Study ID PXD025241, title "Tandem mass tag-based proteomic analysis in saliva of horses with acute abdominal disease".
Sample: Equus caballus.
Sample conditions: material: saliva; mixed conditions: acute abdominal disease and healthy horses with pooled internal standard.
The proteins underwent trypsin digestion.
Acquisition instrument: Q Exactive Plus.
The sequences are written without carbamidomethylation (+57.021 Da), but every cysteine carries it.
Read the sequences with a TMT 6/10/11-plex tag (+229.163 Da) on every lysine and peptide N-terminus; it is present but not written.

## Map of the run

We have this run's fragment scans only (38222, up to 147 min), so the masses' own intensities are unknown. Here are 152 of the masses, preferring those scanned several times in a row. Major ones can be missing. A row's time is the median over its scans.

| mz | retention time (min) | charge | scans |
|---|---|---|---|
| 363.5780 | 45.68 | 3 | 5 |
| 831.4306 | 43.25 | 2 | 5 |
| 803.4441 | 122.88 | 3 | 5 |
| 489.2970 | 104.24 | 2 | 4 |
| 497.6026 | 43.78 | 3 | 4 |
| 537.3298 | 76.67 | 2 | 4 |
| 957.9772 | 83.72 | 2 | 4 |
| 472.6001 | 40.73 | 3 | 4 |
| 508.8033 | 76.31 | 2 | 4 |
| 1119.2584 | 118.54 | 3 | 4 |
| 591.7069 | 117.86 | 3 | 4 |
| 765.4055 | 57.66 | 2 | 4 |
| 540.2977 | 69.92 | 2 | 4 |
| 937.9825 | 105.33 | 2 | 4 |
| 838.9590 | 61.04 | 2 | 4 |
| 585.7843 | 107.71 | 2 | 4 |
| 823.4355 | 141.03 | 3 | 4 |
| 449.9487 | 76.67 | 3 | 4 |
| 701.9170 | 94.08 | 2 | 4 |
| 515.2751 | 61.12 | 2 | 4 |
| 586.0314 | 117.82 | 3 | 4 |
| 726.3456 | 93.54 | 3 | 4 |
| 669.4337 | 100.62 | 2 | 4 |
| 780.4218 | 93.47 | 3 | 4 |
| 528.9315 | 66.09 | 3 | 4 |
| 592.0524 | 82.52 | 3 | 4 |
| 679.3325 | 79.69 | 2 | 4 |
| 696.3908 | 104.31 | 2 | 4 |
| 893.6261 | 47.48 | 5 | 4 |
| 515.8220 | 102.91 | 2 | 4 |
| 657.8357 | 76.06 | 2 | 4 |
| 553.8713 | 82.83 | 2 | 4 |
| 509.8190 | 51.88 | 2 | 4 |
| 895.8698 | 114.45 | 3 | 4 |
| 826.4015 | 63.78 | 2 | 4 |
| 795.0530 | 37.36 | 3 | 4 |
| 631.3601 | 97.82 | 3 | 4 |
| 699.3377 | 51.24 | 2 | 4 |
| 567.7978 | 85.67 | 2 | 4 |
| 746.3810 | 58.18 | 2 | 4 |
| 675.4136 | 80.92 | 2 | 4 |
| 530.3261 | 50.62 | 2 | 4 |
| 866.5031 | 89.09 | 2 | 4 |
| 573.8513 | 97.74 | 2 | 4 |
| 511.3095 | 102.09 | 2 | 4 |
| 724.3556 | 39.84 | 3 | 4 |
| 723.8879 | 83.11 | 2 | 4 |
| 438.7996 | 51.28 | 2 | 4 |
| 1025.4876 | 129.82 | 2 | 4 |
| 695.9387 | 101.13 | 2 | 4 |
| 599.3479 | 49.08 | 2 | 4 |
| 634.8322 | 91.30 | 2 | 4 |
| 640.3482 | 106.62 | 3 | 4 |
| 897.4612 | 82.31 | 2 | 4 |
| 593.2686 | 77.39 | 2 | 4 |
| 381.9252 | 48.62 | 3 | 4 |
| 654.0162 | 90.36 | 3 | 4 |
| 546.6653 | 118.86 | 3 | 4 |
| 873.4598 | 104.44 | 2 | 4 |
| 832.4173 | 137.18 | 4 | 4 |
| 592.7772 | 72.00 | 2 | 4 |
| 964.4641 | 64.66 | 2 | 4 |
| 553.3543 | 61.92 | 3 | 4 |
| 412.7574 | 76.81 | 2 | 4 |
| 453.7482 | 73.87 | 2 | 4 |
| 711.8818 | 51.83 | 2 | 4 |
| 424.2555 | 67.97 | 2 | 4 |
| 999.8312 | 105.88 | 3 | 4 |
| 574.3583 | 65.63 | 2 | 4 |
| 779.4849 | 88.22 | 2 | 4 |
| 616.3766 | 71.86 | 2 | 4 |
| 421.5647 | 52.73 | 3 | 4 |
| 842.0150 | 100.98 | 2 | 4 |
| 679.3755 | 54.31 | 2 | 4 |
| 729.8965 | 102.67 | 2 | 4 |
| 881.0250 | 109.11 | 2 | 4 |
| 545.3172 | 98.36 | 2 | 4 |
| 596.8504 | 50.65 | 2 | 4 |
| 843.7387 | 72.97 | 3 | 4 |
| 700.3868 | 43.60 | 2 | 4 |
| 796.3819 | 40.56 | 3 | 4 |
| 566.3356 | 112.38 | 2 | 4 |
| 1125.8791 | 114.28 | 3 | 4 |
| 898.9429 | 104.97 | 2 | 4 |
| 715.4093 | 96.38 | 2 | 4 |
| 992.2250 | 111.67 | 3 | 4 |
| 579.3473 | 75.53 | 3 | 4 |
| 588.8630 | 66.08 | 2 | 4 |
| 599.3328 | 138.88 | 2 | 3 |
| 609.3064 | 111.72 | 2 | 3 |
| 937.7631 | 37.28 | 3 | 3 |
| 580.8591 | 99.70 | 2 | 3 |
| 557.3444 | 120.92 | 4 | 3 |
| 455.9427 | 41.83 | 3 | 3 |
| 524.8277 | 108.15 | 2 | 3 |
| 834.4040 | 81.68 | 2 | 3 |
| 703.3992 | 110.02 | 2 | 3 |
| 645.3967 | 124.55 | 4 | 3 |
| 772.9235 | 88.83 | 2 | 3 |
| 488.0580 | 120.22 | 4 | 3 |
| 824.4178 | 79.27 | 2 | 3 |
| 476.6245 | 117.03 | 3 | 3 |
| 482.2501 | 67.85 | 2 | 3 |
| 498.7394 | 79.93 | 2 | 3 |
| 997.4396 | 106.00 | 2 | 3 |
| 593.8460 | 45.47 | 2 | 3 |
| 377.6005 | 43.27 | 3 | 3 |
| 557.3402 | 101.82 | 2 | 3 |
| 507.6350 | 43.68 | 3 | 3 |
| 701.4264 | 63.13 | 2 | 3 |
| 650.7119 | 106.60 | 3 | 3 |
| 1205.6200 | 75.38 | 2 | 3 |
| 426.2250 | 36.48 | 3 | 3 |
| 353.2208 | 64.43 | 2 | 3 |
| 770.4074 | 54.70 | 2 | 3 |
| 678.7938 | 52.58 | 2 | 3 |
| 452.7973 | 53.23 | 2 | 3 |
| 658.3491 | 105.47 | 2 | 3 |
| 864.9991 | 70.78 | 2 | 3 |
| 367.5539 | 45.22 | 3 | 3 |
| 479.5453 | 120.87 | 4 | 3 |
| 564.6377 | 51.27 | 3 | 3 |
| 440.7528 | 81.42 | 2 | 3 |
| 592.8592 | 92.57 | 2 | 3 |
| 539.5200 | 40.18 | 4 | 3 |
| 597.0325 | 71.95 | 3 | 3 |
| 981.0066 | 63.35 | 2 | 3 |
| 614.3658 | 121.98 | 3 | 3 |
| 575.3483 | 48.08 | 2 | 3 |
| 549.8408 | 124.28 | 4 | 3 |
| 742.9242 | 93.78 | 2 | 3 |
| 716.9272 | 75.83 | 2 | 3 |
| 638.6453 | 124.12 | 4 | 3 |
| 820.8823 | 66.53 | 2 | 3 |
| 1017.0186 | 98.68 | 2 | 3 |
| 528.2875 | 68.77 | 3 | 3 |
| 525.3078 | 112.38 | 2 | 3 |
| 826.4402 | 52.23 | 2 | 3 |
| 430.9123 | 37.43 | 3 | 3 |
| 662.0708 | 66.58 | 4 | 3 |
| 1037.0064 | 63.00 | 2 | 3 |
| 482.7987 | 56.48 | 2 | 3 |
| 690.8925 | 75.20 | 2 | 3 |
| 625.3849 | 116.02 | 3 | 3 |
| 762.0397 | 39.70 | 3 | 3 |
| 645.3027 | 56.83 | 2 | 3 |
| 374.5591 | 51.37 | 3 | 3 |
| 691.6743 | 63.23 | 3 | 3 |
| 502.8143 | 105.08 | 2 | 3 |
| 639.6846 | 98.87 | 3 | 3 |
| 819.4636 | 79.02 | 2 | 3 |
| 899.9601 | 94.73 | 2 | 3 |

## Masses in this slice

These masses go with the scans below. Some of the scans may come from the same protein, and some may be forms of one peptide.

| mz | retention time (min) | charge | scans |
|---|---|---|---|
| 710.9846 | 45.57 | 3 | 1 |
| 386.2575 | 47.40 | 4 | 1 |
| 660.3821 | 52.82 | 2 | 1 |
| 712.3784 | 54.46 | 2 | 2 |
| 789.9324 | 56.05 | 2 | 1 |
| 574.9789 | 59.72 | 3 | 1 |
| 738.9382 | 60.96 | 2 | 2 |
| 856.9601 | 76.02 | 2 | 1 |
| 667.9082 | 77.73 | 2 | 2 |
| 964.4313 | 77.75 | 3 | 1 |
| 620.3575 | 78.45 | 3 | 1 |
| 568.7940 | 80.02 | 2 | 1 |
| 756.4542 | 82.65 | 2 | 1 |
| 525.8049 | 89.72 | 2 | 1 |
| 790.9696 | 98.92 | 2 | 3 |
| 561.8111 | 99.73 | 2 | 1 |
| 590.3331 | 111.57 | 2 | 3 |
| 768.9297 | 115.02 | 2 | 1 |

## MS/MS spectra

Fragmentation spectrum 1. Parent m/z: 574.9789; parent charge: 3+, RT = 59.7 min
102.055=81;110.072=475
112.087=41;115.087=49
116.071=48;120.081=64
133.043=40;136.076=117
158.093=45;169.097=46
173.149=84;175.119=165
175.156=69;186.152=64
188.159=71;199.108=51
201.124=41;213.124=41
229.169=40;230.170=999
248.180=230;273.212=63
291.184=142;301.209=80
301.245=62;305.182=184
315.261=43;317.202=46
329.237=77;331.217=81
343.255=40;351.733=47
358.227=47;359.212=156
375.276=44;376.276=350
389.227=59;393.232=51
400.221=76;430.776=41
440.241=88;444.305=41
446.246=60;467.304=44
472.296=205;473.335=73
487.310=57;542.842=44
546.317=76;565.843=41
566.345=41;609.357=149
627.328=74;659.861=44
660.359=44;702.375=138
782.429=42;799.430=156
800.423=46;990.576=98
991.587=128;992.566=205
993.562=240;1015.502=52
Annotated peaks:
102.055 → imm(E)
110.072 → imm(H)
112.087 → imm(R-17)
158.093 → y1-17
175.119 → y1
230.170 → whole tag
305.182 → b3^2+
331.217 → a1
359.212 → b1
389.227 → b5-18^2+
400.221 → y7^2+
444.305 → a2
472.296 → b2
609.357 → b3
702.375 → y6
799.430 → y7
1015.502 → y9
Proposed peptide: EIHVSEPPTETVR
Posterior probability: 99%
Alternatives: none
Protein: Alpha-2-macroglobulin (A2M, F6RI47)

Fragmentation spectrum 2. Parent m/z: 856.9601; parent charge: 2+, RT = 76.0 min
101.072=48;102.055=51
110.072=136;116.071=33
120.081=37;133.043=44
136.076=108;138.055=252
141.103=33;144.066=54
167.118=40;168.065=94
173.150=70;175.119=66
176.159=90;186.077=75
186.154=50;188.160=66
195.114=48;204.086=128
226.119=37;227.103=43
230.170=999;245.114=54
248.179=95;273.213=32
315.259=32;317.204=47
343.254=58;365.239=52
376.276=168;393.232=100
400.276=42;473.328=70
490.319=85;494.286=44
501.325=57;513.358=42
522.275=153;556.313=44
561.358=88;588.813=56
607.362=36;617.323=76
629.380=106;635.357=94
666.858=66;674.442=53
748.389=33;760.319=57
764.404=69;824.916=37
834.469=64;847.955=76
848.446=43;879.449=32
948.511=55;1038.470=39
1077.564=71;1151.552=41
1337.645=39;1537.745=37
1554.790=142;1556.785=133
Annotated peaks:
102.055 → imm(E)
133.043 → imm(C(cam))
136.076 → imm(Y)
230.170 → whole tag
365.239 → a1
376.276 → y1
393.232 → b1
490.319 → y2
494.286 → a2
522.275 → b2
561.358 → y3
607.362 → a3
635.357 → b3
674.442 → y4
764.404 → b4
834.469 → y5
847.955 → prec-17^2+
948.511 → y6
1038.470 → b6
1077.564 → y7
1151.552 → b7
Proposed peptide: YEIENCLANK with an M+1 precursor
Posterior probability: 99%
Alternatives: none
Protein: Alpha-2-macroglobulin (A2M, F6RI47)

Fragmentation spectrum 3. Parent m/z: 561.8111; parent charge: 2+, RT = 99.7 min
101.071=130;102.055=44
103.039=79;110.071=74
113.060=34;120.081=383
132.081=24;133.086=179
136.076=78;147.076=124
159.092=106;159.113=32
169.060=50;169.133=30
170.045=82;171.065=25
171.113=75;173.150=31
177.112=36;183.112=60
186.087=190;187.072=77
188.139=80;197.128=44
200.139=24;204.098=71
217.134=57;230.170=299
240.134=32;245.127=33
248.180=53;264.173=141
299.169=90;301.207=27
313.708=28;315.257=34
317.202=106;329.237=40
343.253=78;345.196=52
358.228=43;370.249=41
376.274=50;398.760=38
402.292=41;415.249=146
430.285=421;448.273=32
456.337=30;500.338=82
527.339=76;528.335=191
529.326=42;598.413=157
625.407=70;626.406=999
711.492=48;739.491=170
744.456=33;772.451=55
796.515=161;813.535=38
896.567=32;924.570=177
Annotated peaks:
101.071 → imm(Q)
120.081 → imm(F)
147.076 → y1
186.087 → y2-18
187.072 → y2-17
204.098 → y2
230.170 → whole tag
358.228 → b1
415.249 → b2
500.338 → a3
528.335 → b3
744.456 → a5
772.451 → b5
Proposed peptide: QGIPFFGQ
Posterior probability: 70%
Alternatives: anything else (prob. 30%)
Protein: Alpha-2-macroglobulin (A2M, F6RI47), if the peptide is right

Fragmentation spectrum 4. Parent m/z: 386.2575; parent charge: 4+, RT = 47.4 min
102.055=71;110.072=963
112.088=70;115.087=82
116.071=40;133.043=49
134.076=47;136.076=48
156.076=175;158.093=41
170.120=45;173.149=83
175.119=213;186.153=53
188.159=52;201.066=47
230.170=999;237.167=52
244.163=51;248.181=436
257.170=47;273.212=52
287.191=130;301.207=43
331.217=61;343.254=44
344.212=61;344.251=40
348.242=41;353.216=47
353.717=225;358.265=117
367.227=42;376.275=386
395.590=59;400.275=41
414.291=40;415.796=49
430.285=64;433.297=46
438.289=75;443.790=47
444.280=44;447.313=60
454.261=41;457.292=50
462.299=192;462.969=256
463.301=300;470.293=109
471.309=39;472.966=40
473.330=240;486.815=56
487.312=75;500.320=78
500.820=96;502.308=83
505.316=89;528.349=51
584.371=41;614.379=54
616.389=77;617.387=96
Annotated peaks:
112.088 → imm(R-17)
230.170 → whole tag
237.167 → y2^2+
244.163 → b2^2+
331.217 → b1
358.265 → y1-18
376.275 → y1
415.796 → y3^2+
470.293 → b2-17
471.309 → y4-17^2+
473.330 → y2
528.349 → y5^2+
584.371 → b3
Proposed peptide: TRPQKPK
Posterior probability: 99%
Alternatives: none
Protein: Alpha-2-macroglobulin (A2M, F6RI47)

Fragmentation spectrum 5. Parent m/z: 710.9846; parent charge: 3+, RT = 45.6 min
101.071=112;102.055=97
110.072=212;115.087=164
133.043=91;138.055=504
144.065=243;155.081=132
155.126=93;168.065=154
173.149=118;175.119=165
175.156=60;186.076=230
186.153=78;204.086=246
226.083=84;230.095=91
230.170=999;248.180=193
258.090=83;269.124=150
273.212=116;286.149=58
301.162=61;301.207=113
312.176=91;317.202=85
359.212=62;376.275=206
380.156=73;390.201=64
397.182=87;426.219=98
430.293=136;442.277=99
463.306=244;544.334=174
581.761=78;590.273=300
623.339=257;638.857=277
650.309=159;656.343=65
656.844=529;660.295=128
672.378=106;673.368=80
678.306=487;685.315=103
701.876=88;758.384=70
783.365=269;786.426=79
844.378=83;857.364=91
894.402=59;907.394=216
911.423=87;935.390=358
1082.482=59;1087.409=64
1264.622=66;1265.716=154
Annotated peaks:
101.071 → imm(Q)
102.055 → imm(E)
110.072 → imm(H)
133.043 → imm(C(cam))
175.119 → y1
230.170 → whole tag
312.176 → y2
317.202 → b1
426.219 → y3
430.293 → b2
544.334 → b3
672.378 → b4
685.315 → y5
786.426 → b5
857.364 → y7
1087.409 → y9
Proposed peptide: SLNQNEEDDGDCVNHR
Posterior probability: 90%
Alternatives: none
Protein: Alpha-2-macroglobulin (A2M, F6RI47)

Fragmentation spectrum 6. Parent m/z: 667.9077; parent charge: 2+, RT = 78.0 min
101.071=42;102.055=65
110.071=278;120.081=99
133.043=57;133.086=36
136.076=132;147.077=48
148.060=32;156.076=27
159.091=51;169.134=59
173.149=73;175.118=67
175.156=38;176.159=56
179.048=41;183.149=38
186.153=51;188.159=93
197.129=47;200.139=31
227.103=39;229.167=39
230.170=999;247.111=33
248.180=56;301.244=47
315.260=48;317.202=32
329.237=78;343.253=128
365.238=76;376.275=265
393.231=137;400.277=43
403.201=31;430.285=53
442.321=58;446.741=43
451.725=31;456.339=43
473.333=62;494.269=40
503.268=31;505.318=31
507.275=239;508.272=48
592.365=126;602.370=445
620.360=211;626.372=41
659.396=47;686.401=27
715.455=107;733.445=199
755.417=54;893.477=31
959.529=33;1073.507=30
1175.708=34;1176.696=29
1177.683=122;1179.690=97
Annotated peaks:
102.055 → imm(E)
136.076 → imm(Y)
230.170 → whole tag
365.238 → a1
376.275 → y1
393.231 → b1
505.318 → y2
507.275 → b2
592.365 → a3
602.370 → y3
620.360 → b3
659.396 → prec-17^2+
715.455 → y4
733.445 → b4
959.529 → b6
Proposed peptide: YNILPEK
Posterior probability: 90%
Alternatives: YNLLPEK (prob. 5%)
Mass alone cannot separate the I and L versions.
Protein: Alpha-2-macroglobulin (A2M, F6RI47)

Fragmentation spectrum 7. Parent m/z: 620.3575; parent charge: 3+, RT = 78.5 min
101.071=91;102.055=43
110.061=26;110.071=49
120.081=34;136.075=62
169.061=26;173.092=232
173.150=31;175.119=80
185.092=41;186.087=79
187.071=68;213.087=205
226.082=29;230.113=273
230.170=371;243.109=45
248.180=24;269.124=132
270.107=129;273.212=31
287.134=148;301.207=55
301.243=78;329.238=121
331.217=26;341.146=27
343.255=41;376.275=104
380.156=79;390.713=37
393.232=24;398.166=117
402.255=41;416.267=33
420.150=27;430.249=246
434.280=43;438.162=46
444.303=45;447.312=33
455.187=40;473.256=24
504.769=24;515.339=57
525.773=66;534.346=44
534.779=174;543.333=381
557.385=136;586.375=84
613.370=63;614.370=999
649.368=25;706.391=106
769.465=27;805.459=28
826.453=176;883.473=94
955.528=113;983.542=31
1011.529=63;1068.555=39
Annotated peaks:
102.055 → imm(E)
230.170 → whole tag
331.217 → b1
376.275 → y1
444.303 → b2
447.312 → y2
534.346 → y3
557.385 → b3
649.368 → y4
706.391 → y5
769.465 → b5
805.459 → y6
955.528 → b7
Proposed peptide: TILPDGEVVGDSAK
Posterior probability: 90%
Alternatives: none
Protein: Alpha-2-macroglobulin (A2M, F6RI47)

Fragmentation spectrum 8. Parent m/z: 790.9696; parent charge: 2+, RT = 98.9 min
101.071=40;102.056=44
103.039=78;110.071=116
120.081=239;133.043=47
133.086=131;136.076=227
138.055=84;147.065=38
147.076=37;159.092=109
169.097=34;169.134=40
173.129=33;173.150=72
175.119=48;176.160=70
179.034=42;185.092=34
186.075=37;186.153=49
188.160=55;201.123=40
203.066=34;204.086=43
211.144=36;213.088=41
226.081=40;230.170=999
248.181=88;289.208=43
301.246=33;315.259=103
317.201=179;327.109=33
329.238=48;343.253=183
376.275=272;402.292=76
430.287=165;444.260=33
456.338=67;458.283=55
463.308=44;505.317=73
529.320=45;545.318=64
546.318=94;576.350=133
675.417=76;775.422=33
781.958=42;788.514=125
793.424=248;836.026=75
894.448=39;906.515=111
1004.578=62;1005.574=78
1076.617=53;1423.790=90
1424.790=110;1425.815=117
Annotated peaks:
102.056 → imm(E)
120.081 → imm(F)
230.170 → whole tag
289.208 → a1
317.201 → b1
376.275 → y1
402.292 → a2
430.287 → b2
505.317 → y2
576.350 → y3
675.417 → y4
775.422 → b5-18
781.958 → prec-18^2+
788.514 → y5
793.424 → b5
906.515 → b6
1004.578 → y7
1005.574 → b7
1076.617 → b8
Proposed peptide: SLFTDLVAEK
Posterior probability: 99%
Alternatives: none
Protein: Alpha-2-macroglobulin (A2M, F6RI47)

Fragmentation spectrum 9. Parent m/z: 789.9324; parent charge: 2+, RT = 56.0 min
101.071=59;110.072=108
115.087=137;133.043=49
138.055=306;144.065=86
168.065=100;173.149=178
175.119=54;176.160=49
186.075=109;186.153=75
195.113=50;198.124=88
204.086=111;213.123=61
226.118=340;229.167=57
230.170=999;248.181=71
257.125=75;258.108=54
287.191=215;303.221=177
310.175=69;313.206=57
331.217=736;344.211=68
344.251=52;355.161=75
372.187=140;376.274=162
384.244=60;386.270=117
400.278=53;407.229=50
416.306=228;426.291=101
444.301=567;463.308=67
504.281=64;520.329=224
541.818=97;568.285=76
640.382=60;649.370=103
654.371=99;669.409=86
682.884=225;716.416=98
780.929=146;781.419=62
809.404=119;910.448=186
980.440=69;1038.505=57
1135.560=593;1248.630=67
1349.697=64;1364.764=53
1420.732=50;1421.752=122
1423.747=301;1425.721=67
Annotated peaks:
101.071 → imm(Q)
133.043 → imm(C(cam))
198.124 → int(PQ-28)
226.118 → int(PQ)
230.170 → whole tag
303.221 → a1
331.217 → b1
376.274 → y1
416.306 → a2
426.291 → b2-18
444.301 → b2
463.308 → y2
520.329 → y3
568.285 → y8^2+
649.370 → y4
669.409 → b4
780.929 → prec-18^2+
781.419 → prec-17^2+
809.404 → y5
910.448 → y6
1038.505 → y7
1135.560 → y8
1248.630 → y9
Proposed peptide: TLPQTCEGSK
Posterior probability: 99%
Alternatives: none
Protein: Alpha-2-macroglobulin (A2M, F6RI47)

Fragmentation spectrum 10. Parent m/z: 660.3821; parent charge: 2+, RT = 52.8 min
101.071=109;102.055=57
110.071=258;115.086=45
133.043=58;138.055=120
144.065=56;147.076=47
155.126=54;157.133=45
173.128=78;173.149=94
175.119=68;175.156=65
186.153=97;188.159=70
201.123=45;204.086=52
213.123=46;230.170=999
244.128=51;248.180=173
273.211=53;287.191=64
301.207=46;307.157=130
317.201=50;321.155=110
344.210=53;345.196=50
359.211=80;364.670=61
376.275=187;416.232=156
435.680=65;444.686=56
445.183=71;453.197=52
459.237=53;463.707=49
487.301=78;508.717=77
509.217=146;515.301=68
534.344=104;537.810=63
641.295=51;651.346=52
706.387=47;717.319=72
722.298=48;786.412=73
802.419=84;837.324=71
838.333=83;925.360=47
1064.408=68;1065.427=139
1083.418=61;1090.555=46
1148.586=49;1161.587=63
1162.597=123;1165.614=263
Relative to scan 7, this peptide measures about 539.30 Da lighter. The peaks in common include scan 7's y1, y3 and y5. Shifted by that mass: scan 7's b7 to 416.232 (b2 here).
Annotated peaks:
102.055 → imm(E)
230.170 → whole tag
287.191 → b1
376.275 → y1
416.232 → b2
487.301 → a3
515.301 → b3
534.344 → y3
706.387 → y5
786.412 → b6
Proposed peptide: GEVVGDSAK
Posterior probability: 75%
Alternatives: anything else (prob. 25%)
Protein: Alpha-2-macroglobulin (A2M, F6RI47), if the peptide is right

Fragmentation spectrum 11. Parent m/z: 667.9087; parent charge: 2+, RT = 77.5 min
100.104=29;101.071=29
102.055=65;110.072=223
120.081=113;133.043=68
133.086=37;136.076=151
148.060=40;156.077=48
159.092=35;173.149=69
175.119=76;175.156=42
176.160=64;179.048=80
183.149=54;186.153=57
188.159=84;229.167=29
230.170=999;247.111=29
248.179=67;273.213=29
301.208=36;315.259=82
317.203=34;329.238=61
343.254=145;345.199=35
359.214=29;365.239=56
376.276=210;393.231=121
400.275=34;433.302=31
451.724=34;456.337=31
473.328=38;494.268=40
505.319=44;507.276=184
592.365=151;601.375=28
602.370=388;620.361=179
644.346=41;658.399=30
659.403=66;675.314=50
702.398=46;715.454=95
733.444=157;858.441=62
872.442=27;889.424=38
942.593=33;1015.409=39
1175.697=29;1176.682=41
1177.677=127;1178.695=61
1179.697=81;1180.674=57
The same precursor as scan 6. The peaks in common include that scan's b1, b2, b3, b4, y1, y2, y3 and y4.
Annotated peaks:
102.055 → imm(E)
136.076 → imm(Y)
230.170 → whole tag
365.239 → a1
376.276 → y1
393.231 → b1
505.319 → y2
507.276 → b2
592.365 → a3
602.370 → y3
620.361 → b3
715.454 → y4
733.444 → b4
Proposed peptide: YNILPEK
Posterior probability: 90%
Alternatives: YNLLPEK (prob. 5%)
Mass alone cannot separate the I and L versions.
Protein: Alpha-2-macroglobulin (A2M, F6RI47)

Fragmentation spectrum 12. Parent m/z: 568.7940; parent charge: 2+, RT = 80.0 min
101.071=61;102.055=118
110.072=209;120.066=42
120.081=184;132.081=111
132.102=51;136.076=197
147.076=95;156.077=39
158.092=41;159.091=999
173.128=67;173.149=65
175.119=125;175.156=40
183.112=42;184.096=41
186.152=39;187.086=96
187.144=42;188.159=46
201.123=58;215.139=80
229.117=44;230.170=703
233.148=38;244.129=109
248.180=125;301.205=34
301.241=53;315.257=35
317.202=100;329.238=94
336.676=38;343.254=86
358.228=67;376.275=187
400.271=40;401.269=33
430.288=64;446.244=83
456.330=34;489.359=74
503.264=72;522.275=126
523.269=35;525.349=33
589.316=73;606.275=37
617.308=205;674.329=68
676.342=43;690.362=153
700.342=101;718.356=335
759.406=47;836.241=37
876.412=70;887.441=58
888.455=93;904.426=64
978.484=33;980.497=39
Annotated peaks:
102.055 → y1-18
120.066 → y1
159.091 → imm(W)
215.139 → y2-18
230.170 → whole tag
233.148 → y2
317.202 → b1
446.244 → b2
503.264 → b3
589.316 → a4
617.308 → b4
690.362 → a5
700.342 → b5-18
718.356 → b5
904.426 → b6
Proposed peptide: SEGNTWLT
Posterior probability: 99%
Alternatives: none
Protein: Alpha-2-macroglobulin (A2M, F6RI47)

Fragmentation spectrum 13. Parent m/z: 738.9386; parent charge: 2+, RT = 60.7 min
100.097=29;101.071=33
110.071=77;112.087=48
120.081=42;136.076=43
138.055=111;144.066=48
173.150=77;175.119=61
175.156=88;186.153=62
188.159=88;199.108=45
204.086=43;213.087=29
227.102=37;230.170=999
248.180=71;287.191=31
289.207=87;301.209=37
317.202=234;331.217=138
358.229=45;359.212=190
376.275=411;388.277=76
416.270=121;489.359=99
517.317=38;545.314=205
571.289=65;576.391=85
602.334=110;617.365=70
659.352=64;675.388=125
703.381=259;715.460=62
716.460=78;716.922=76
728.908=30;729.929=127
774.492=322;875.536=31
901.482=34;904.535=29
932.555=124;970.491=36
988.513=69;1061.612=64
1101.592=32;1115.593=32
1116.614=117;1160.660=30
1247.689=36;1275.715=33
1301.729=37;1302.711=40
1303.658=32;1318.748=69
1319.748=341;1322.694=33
Annotated peaks:
101.071 → imm(Q)
230.170 → whole tag
331.217 → a1
359.212 → b1
376.275 → y1
489.359 → y2
517.317 → a3
545.314 → b3
576.391 → y3
729.929 → prec-18^2+
901.482 → b6
932.555 → y6
988.513 → b7
1101.592 → b8
Proposed peptide: EVSDQLSLK
Posterior probability: 98%
Alternatives: none
Protein: Alpha-2-macroglobulin (A2M, F6RI47)

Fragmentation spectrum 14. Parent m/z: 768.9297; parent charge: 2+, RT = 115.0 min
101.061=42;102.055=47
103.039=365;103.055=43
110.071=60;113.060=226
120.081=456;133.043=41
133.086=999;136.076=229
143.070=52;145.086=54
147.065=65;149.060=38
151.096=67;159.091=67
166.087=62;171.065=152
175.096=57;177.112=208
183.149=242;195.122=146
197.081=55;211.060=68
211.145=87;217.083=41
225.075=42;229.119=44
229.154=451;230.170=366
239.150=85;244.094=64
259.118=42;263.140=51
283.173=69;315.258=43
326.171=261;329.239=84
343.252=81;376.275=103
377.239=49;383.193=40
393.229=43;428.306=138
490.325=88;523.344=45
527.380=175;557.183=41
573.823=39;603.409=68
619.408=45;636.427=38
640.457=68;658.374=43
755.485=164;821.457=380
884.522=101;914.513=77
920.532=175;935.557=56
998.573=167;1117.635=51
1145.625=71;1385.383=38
Annotated peaks:
102.055 → imm(E)
120.081 → imm(F)
136.076 → imm(Y)
211.145 → y2-18
229.154 → y2
230.170 → whole tag
329.239 → b1
428.306 → b2
527.380 → b3
640.457 → b4
755.485 → b5
884.522 → b6
998.573 → b7
1145.625 → b8
Proposed peptide: VVVLDENFYPL
Posterior probability: 99%
Alternatives: none
Protein: Alpha-2-macroglobulin (A2M, F6RI47)

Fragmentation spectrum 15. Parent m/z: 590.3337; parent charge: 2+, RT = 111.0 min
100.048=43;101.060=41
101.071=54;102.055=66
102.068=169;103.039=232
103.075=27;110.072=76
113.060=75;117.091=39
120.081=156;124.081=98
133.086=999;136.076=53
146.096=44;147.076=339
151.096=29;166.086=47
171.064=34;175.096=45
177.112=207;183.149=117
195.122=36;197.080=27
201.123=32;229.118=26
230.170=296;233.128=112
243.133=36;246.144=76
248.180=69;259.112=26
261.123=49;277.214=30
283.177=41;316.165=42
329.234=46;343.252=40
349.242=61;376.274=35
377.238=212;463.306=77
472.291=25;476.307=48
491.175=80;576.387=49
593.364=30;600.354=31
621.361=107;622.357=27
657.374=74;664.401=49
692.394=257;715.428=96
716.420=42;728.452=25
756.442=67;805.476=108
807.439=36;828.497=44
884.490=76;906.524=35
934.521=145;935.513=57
Annotated peaks:
101.071 → imm(Q)
102.055 → imm(E)
120.081 → imm(F)
147.076 → y1
229.118 → y2-17
230.170 → whole tag
246.144 → y2
316.165 → int(PFA)
349.242 → a1
377.238 → b1
593.364 → a3
621.361 → b3
664.401 → a4
692.394 → b4
805.476 → b5
906.524 → a6
934.521 → b6
Proposed peptide: FPFALEVQ
Posterior probability: 99%
Alternatives: none
Protein: Alpha-2-macroglobulin (A2M, F6RI47)

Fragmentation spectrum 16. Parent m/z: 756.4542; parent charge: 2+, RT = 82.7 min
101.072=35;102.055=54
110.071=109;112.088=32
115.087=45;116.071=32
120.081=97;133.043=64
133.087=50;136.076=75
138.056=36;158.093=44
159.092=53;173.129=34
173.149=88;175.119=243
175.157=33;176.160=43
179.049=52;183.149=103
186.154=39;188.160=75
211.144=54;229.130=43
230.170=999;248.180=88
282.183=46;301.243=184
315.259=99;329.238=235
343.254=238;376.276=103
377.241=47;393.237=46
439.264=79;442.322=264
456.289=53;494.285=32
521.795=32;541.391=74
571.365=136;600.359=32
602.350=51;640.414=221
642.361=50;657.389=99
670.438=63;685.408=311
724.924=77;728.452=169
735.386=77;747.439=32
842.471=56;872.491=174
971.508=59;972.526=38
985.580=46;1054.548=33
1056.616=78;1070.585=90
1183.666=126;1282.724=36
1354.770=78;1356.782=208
Annotated peaks:
102.055 → imm(E)
112.088 → imm(R-17)
158.093 → y1-17
175.119 → y1
229.130 → y2-17
230.170 → whole tag
282.183 → int(IAP)
301.243 → a1
329.238 → b1
439.264 → y4-17
442.322 → b2
456.289 → y4
541.391 → b3
640.414 → y6
670.438 → b4
842.471 → y8
872.491 → b6
971.508 → y9
985.580 → b7
1056.616 → b8
1070.585 → y10
1183.666 → y11
Proposed peptide: VLVESDIAPIAR
Posterior probability: 99%
Alternatives: none
Protein: Alpha-2-macroglobulin (A2M, F6RI47)

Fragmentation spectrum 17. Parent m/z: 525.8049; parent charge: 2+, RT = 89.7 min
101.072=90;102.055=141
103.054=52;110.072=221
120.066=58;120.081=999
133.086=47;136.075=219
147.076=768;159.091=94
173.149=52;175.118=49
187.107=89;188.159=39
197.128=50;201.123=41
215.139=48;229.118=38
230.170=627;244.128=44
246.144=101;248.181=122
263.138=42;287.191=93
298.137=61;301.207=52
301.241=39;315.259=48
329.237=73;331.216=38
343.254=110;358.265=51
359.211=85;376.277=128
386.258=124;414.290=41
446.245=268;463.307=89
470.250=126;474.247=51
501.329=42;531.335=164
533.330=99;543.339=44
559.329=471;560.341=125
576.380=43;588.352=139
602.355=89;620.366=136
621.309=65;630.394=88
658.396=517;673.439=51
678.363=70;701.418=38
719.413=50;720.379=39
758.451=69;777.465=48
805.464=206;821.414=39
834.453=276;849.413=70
Annotated peaks:
101.072 → imm(Q)
102.055 → imm(E)
120.081 → imm(F)
147.076 → y1
201.123 → int(SL)
229.118 → y2-17
230.170 → whole tag
246.144 → y2
331.216 → a1
359.211 → b1
446.245 → b2
531.335 → a3
559.329 → b3
658.396 → b4
777.465 → a5
805.464 → b5
Proposed peptide: ESLVFVQ
Posterior probability: 98%
Alternatives: none
Protein: Alpha-2-macroglobulin (A2M, F6RI47)

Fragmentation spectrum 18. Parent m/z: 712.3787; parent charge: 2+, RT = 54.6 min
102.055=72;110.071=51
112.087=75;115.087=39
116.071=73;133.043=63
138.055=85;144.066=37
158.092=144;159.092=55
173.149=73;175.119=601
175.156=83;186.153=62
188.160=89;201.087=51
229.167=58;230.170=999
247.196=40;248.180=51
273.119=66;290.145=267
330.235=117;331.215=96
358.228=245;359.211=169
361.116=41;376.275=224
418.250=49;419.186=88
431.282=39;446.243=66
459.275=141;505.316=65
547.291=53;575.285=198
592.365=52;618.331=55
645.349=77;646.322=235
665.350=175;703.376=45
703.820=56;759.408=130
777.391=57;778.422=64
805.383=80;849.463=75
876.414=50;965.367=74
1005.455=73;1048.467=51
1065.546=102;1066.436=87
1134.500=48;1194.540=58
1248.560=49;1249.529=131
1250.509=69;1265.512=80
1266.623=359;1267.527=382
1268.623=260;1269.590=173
Annotated peaks:
102.055 → imm(E)
133.043 → imm(C(cam))
230.170 → whole tag
331.215 → a1
359.211 → b1
376.275 → y1
418.250 → a2
446.243 → b2
505.316 → y2
547.291 → a3
575.285 → b3
618.331 → a4
646.322 → b4
665.350 → y3
703.376 → prec-18^2+
759.408 → b5
778.422 → y4
849.463 → y5
1048.467 → b7
1065.546 → y7
Proposed peptide: ESEAICEK
Posterior probability: 99%
Alternatives: none
Protein: Alpha-2-macroglobulin (A2M, F6RI47)

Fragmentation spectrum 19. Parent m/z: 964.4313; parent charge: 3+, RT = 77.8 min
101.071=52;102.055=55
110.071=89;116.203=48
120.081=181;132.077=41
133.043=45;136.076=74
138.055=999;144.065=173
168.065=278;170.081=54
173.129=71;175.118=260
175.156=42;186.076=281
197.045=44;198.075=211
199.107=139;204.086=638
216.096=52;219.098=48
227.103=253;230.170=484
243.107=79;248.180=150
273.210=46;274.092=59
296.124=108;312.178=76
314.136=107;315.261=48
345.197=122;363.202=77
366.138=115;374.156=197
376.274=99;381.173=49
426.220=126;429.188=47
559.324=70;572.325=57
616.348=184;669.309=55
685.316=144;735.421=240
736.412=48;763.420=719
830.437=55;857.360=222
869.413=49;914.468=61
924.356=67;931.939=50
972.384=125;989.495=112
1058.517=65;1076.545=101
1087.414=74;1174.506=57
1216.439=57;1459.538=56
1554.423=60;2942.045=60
Annotated peaks:
101.071 → imm(Q)
102.055 → imm(E)
110.071 → imm(H)
120.081 → imm(F)
133.043 → imm(C(cam))
175.118 → y1
230.170 → whole tag
296.124 → int(PES-18)
312.178 → y2
314.136 → int(PES)
345.197 → b1
426.220 → y3
429.188 → y7^2+
559.324 → b3
616.348 → b4
685.316 → y5
735.421 → a5
763.420 → b5
857.360 → y7
972.384 → y8
989.495 → b7
1058.517 → b8-18
1076.545 → b8
1087.414 → y9
1459.538 → y12
Proposed peptide: DLTGFPESLNQNEEDDGDCVNHR with an M+1 precursor
Posterior probability: 99%
Alternatives: none
Protein: Alpha-2-macroglobulin (A2M, F6RI47)

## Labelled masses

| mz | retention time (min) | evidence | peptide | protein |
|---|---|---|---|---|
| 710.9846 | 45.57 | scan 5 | SLNQNEEDDGDCVNHR | A2M |
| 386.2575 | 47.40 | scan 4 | TRPQKPK | A2M |
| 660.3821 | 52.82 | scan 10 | GEVVGDSAK (uncertain) | A2M, if the peptide is right |
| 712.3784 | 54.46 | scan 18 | ESEAICEK | A2M |
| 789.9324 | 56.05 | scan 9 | TLPQTCEGSK | A2M |
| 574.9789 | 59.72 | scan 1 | EIHVSEPPTETVR | A2M |
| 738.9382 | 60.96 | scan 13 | EVSDQLSLK | A2M |
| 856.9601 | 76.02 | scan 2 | YEIENCLANK with an M+1 precursor | A2M |
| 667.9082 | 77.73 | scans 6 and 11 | YNILPEK | A2M |
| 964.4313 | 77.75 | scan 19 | DLTGFPESLNQNEEDDGDCVNHR with an M+1 precursor | A2M |
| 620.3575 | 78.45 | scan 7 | TILPDGEVVGDSAK | A2M |
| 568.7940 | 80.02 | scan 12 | SEGNTWLT | A2M |
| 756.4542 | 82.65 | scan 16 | VLVESDIAPIAR | A2M |
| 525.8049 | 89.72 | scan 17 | ESLVFVQ | A2M |
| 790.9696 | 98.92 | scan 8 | SLFTDLVAEK | A2M |
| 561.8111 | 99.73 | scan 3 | QGIPFFGQ (uncertain) | A2M, if the peptide is right |
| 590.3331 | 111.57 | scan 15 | FPFALEVQ | A2M |
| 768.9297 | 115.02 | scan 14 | VVVLDENFYPL | A2M |

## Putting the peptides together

- Scans 1, 2, 4, 5, 6, 7, 8, 9, 11, 12, 13, 14, 15, 16, 17, 18 and 19: 16 peptides of Alpha-2-macroglobulin (A2M, F6RI47). These scans cover residues 72-81, 126-132, 148-158, 282-289, 528-539, 544-567, 626-648, 723-735, 929-937, 1038-1045, 1187-1193, 1332-1338 and 1341-1358 of its 1476 residues. Scans 3 and 10 may belong here too.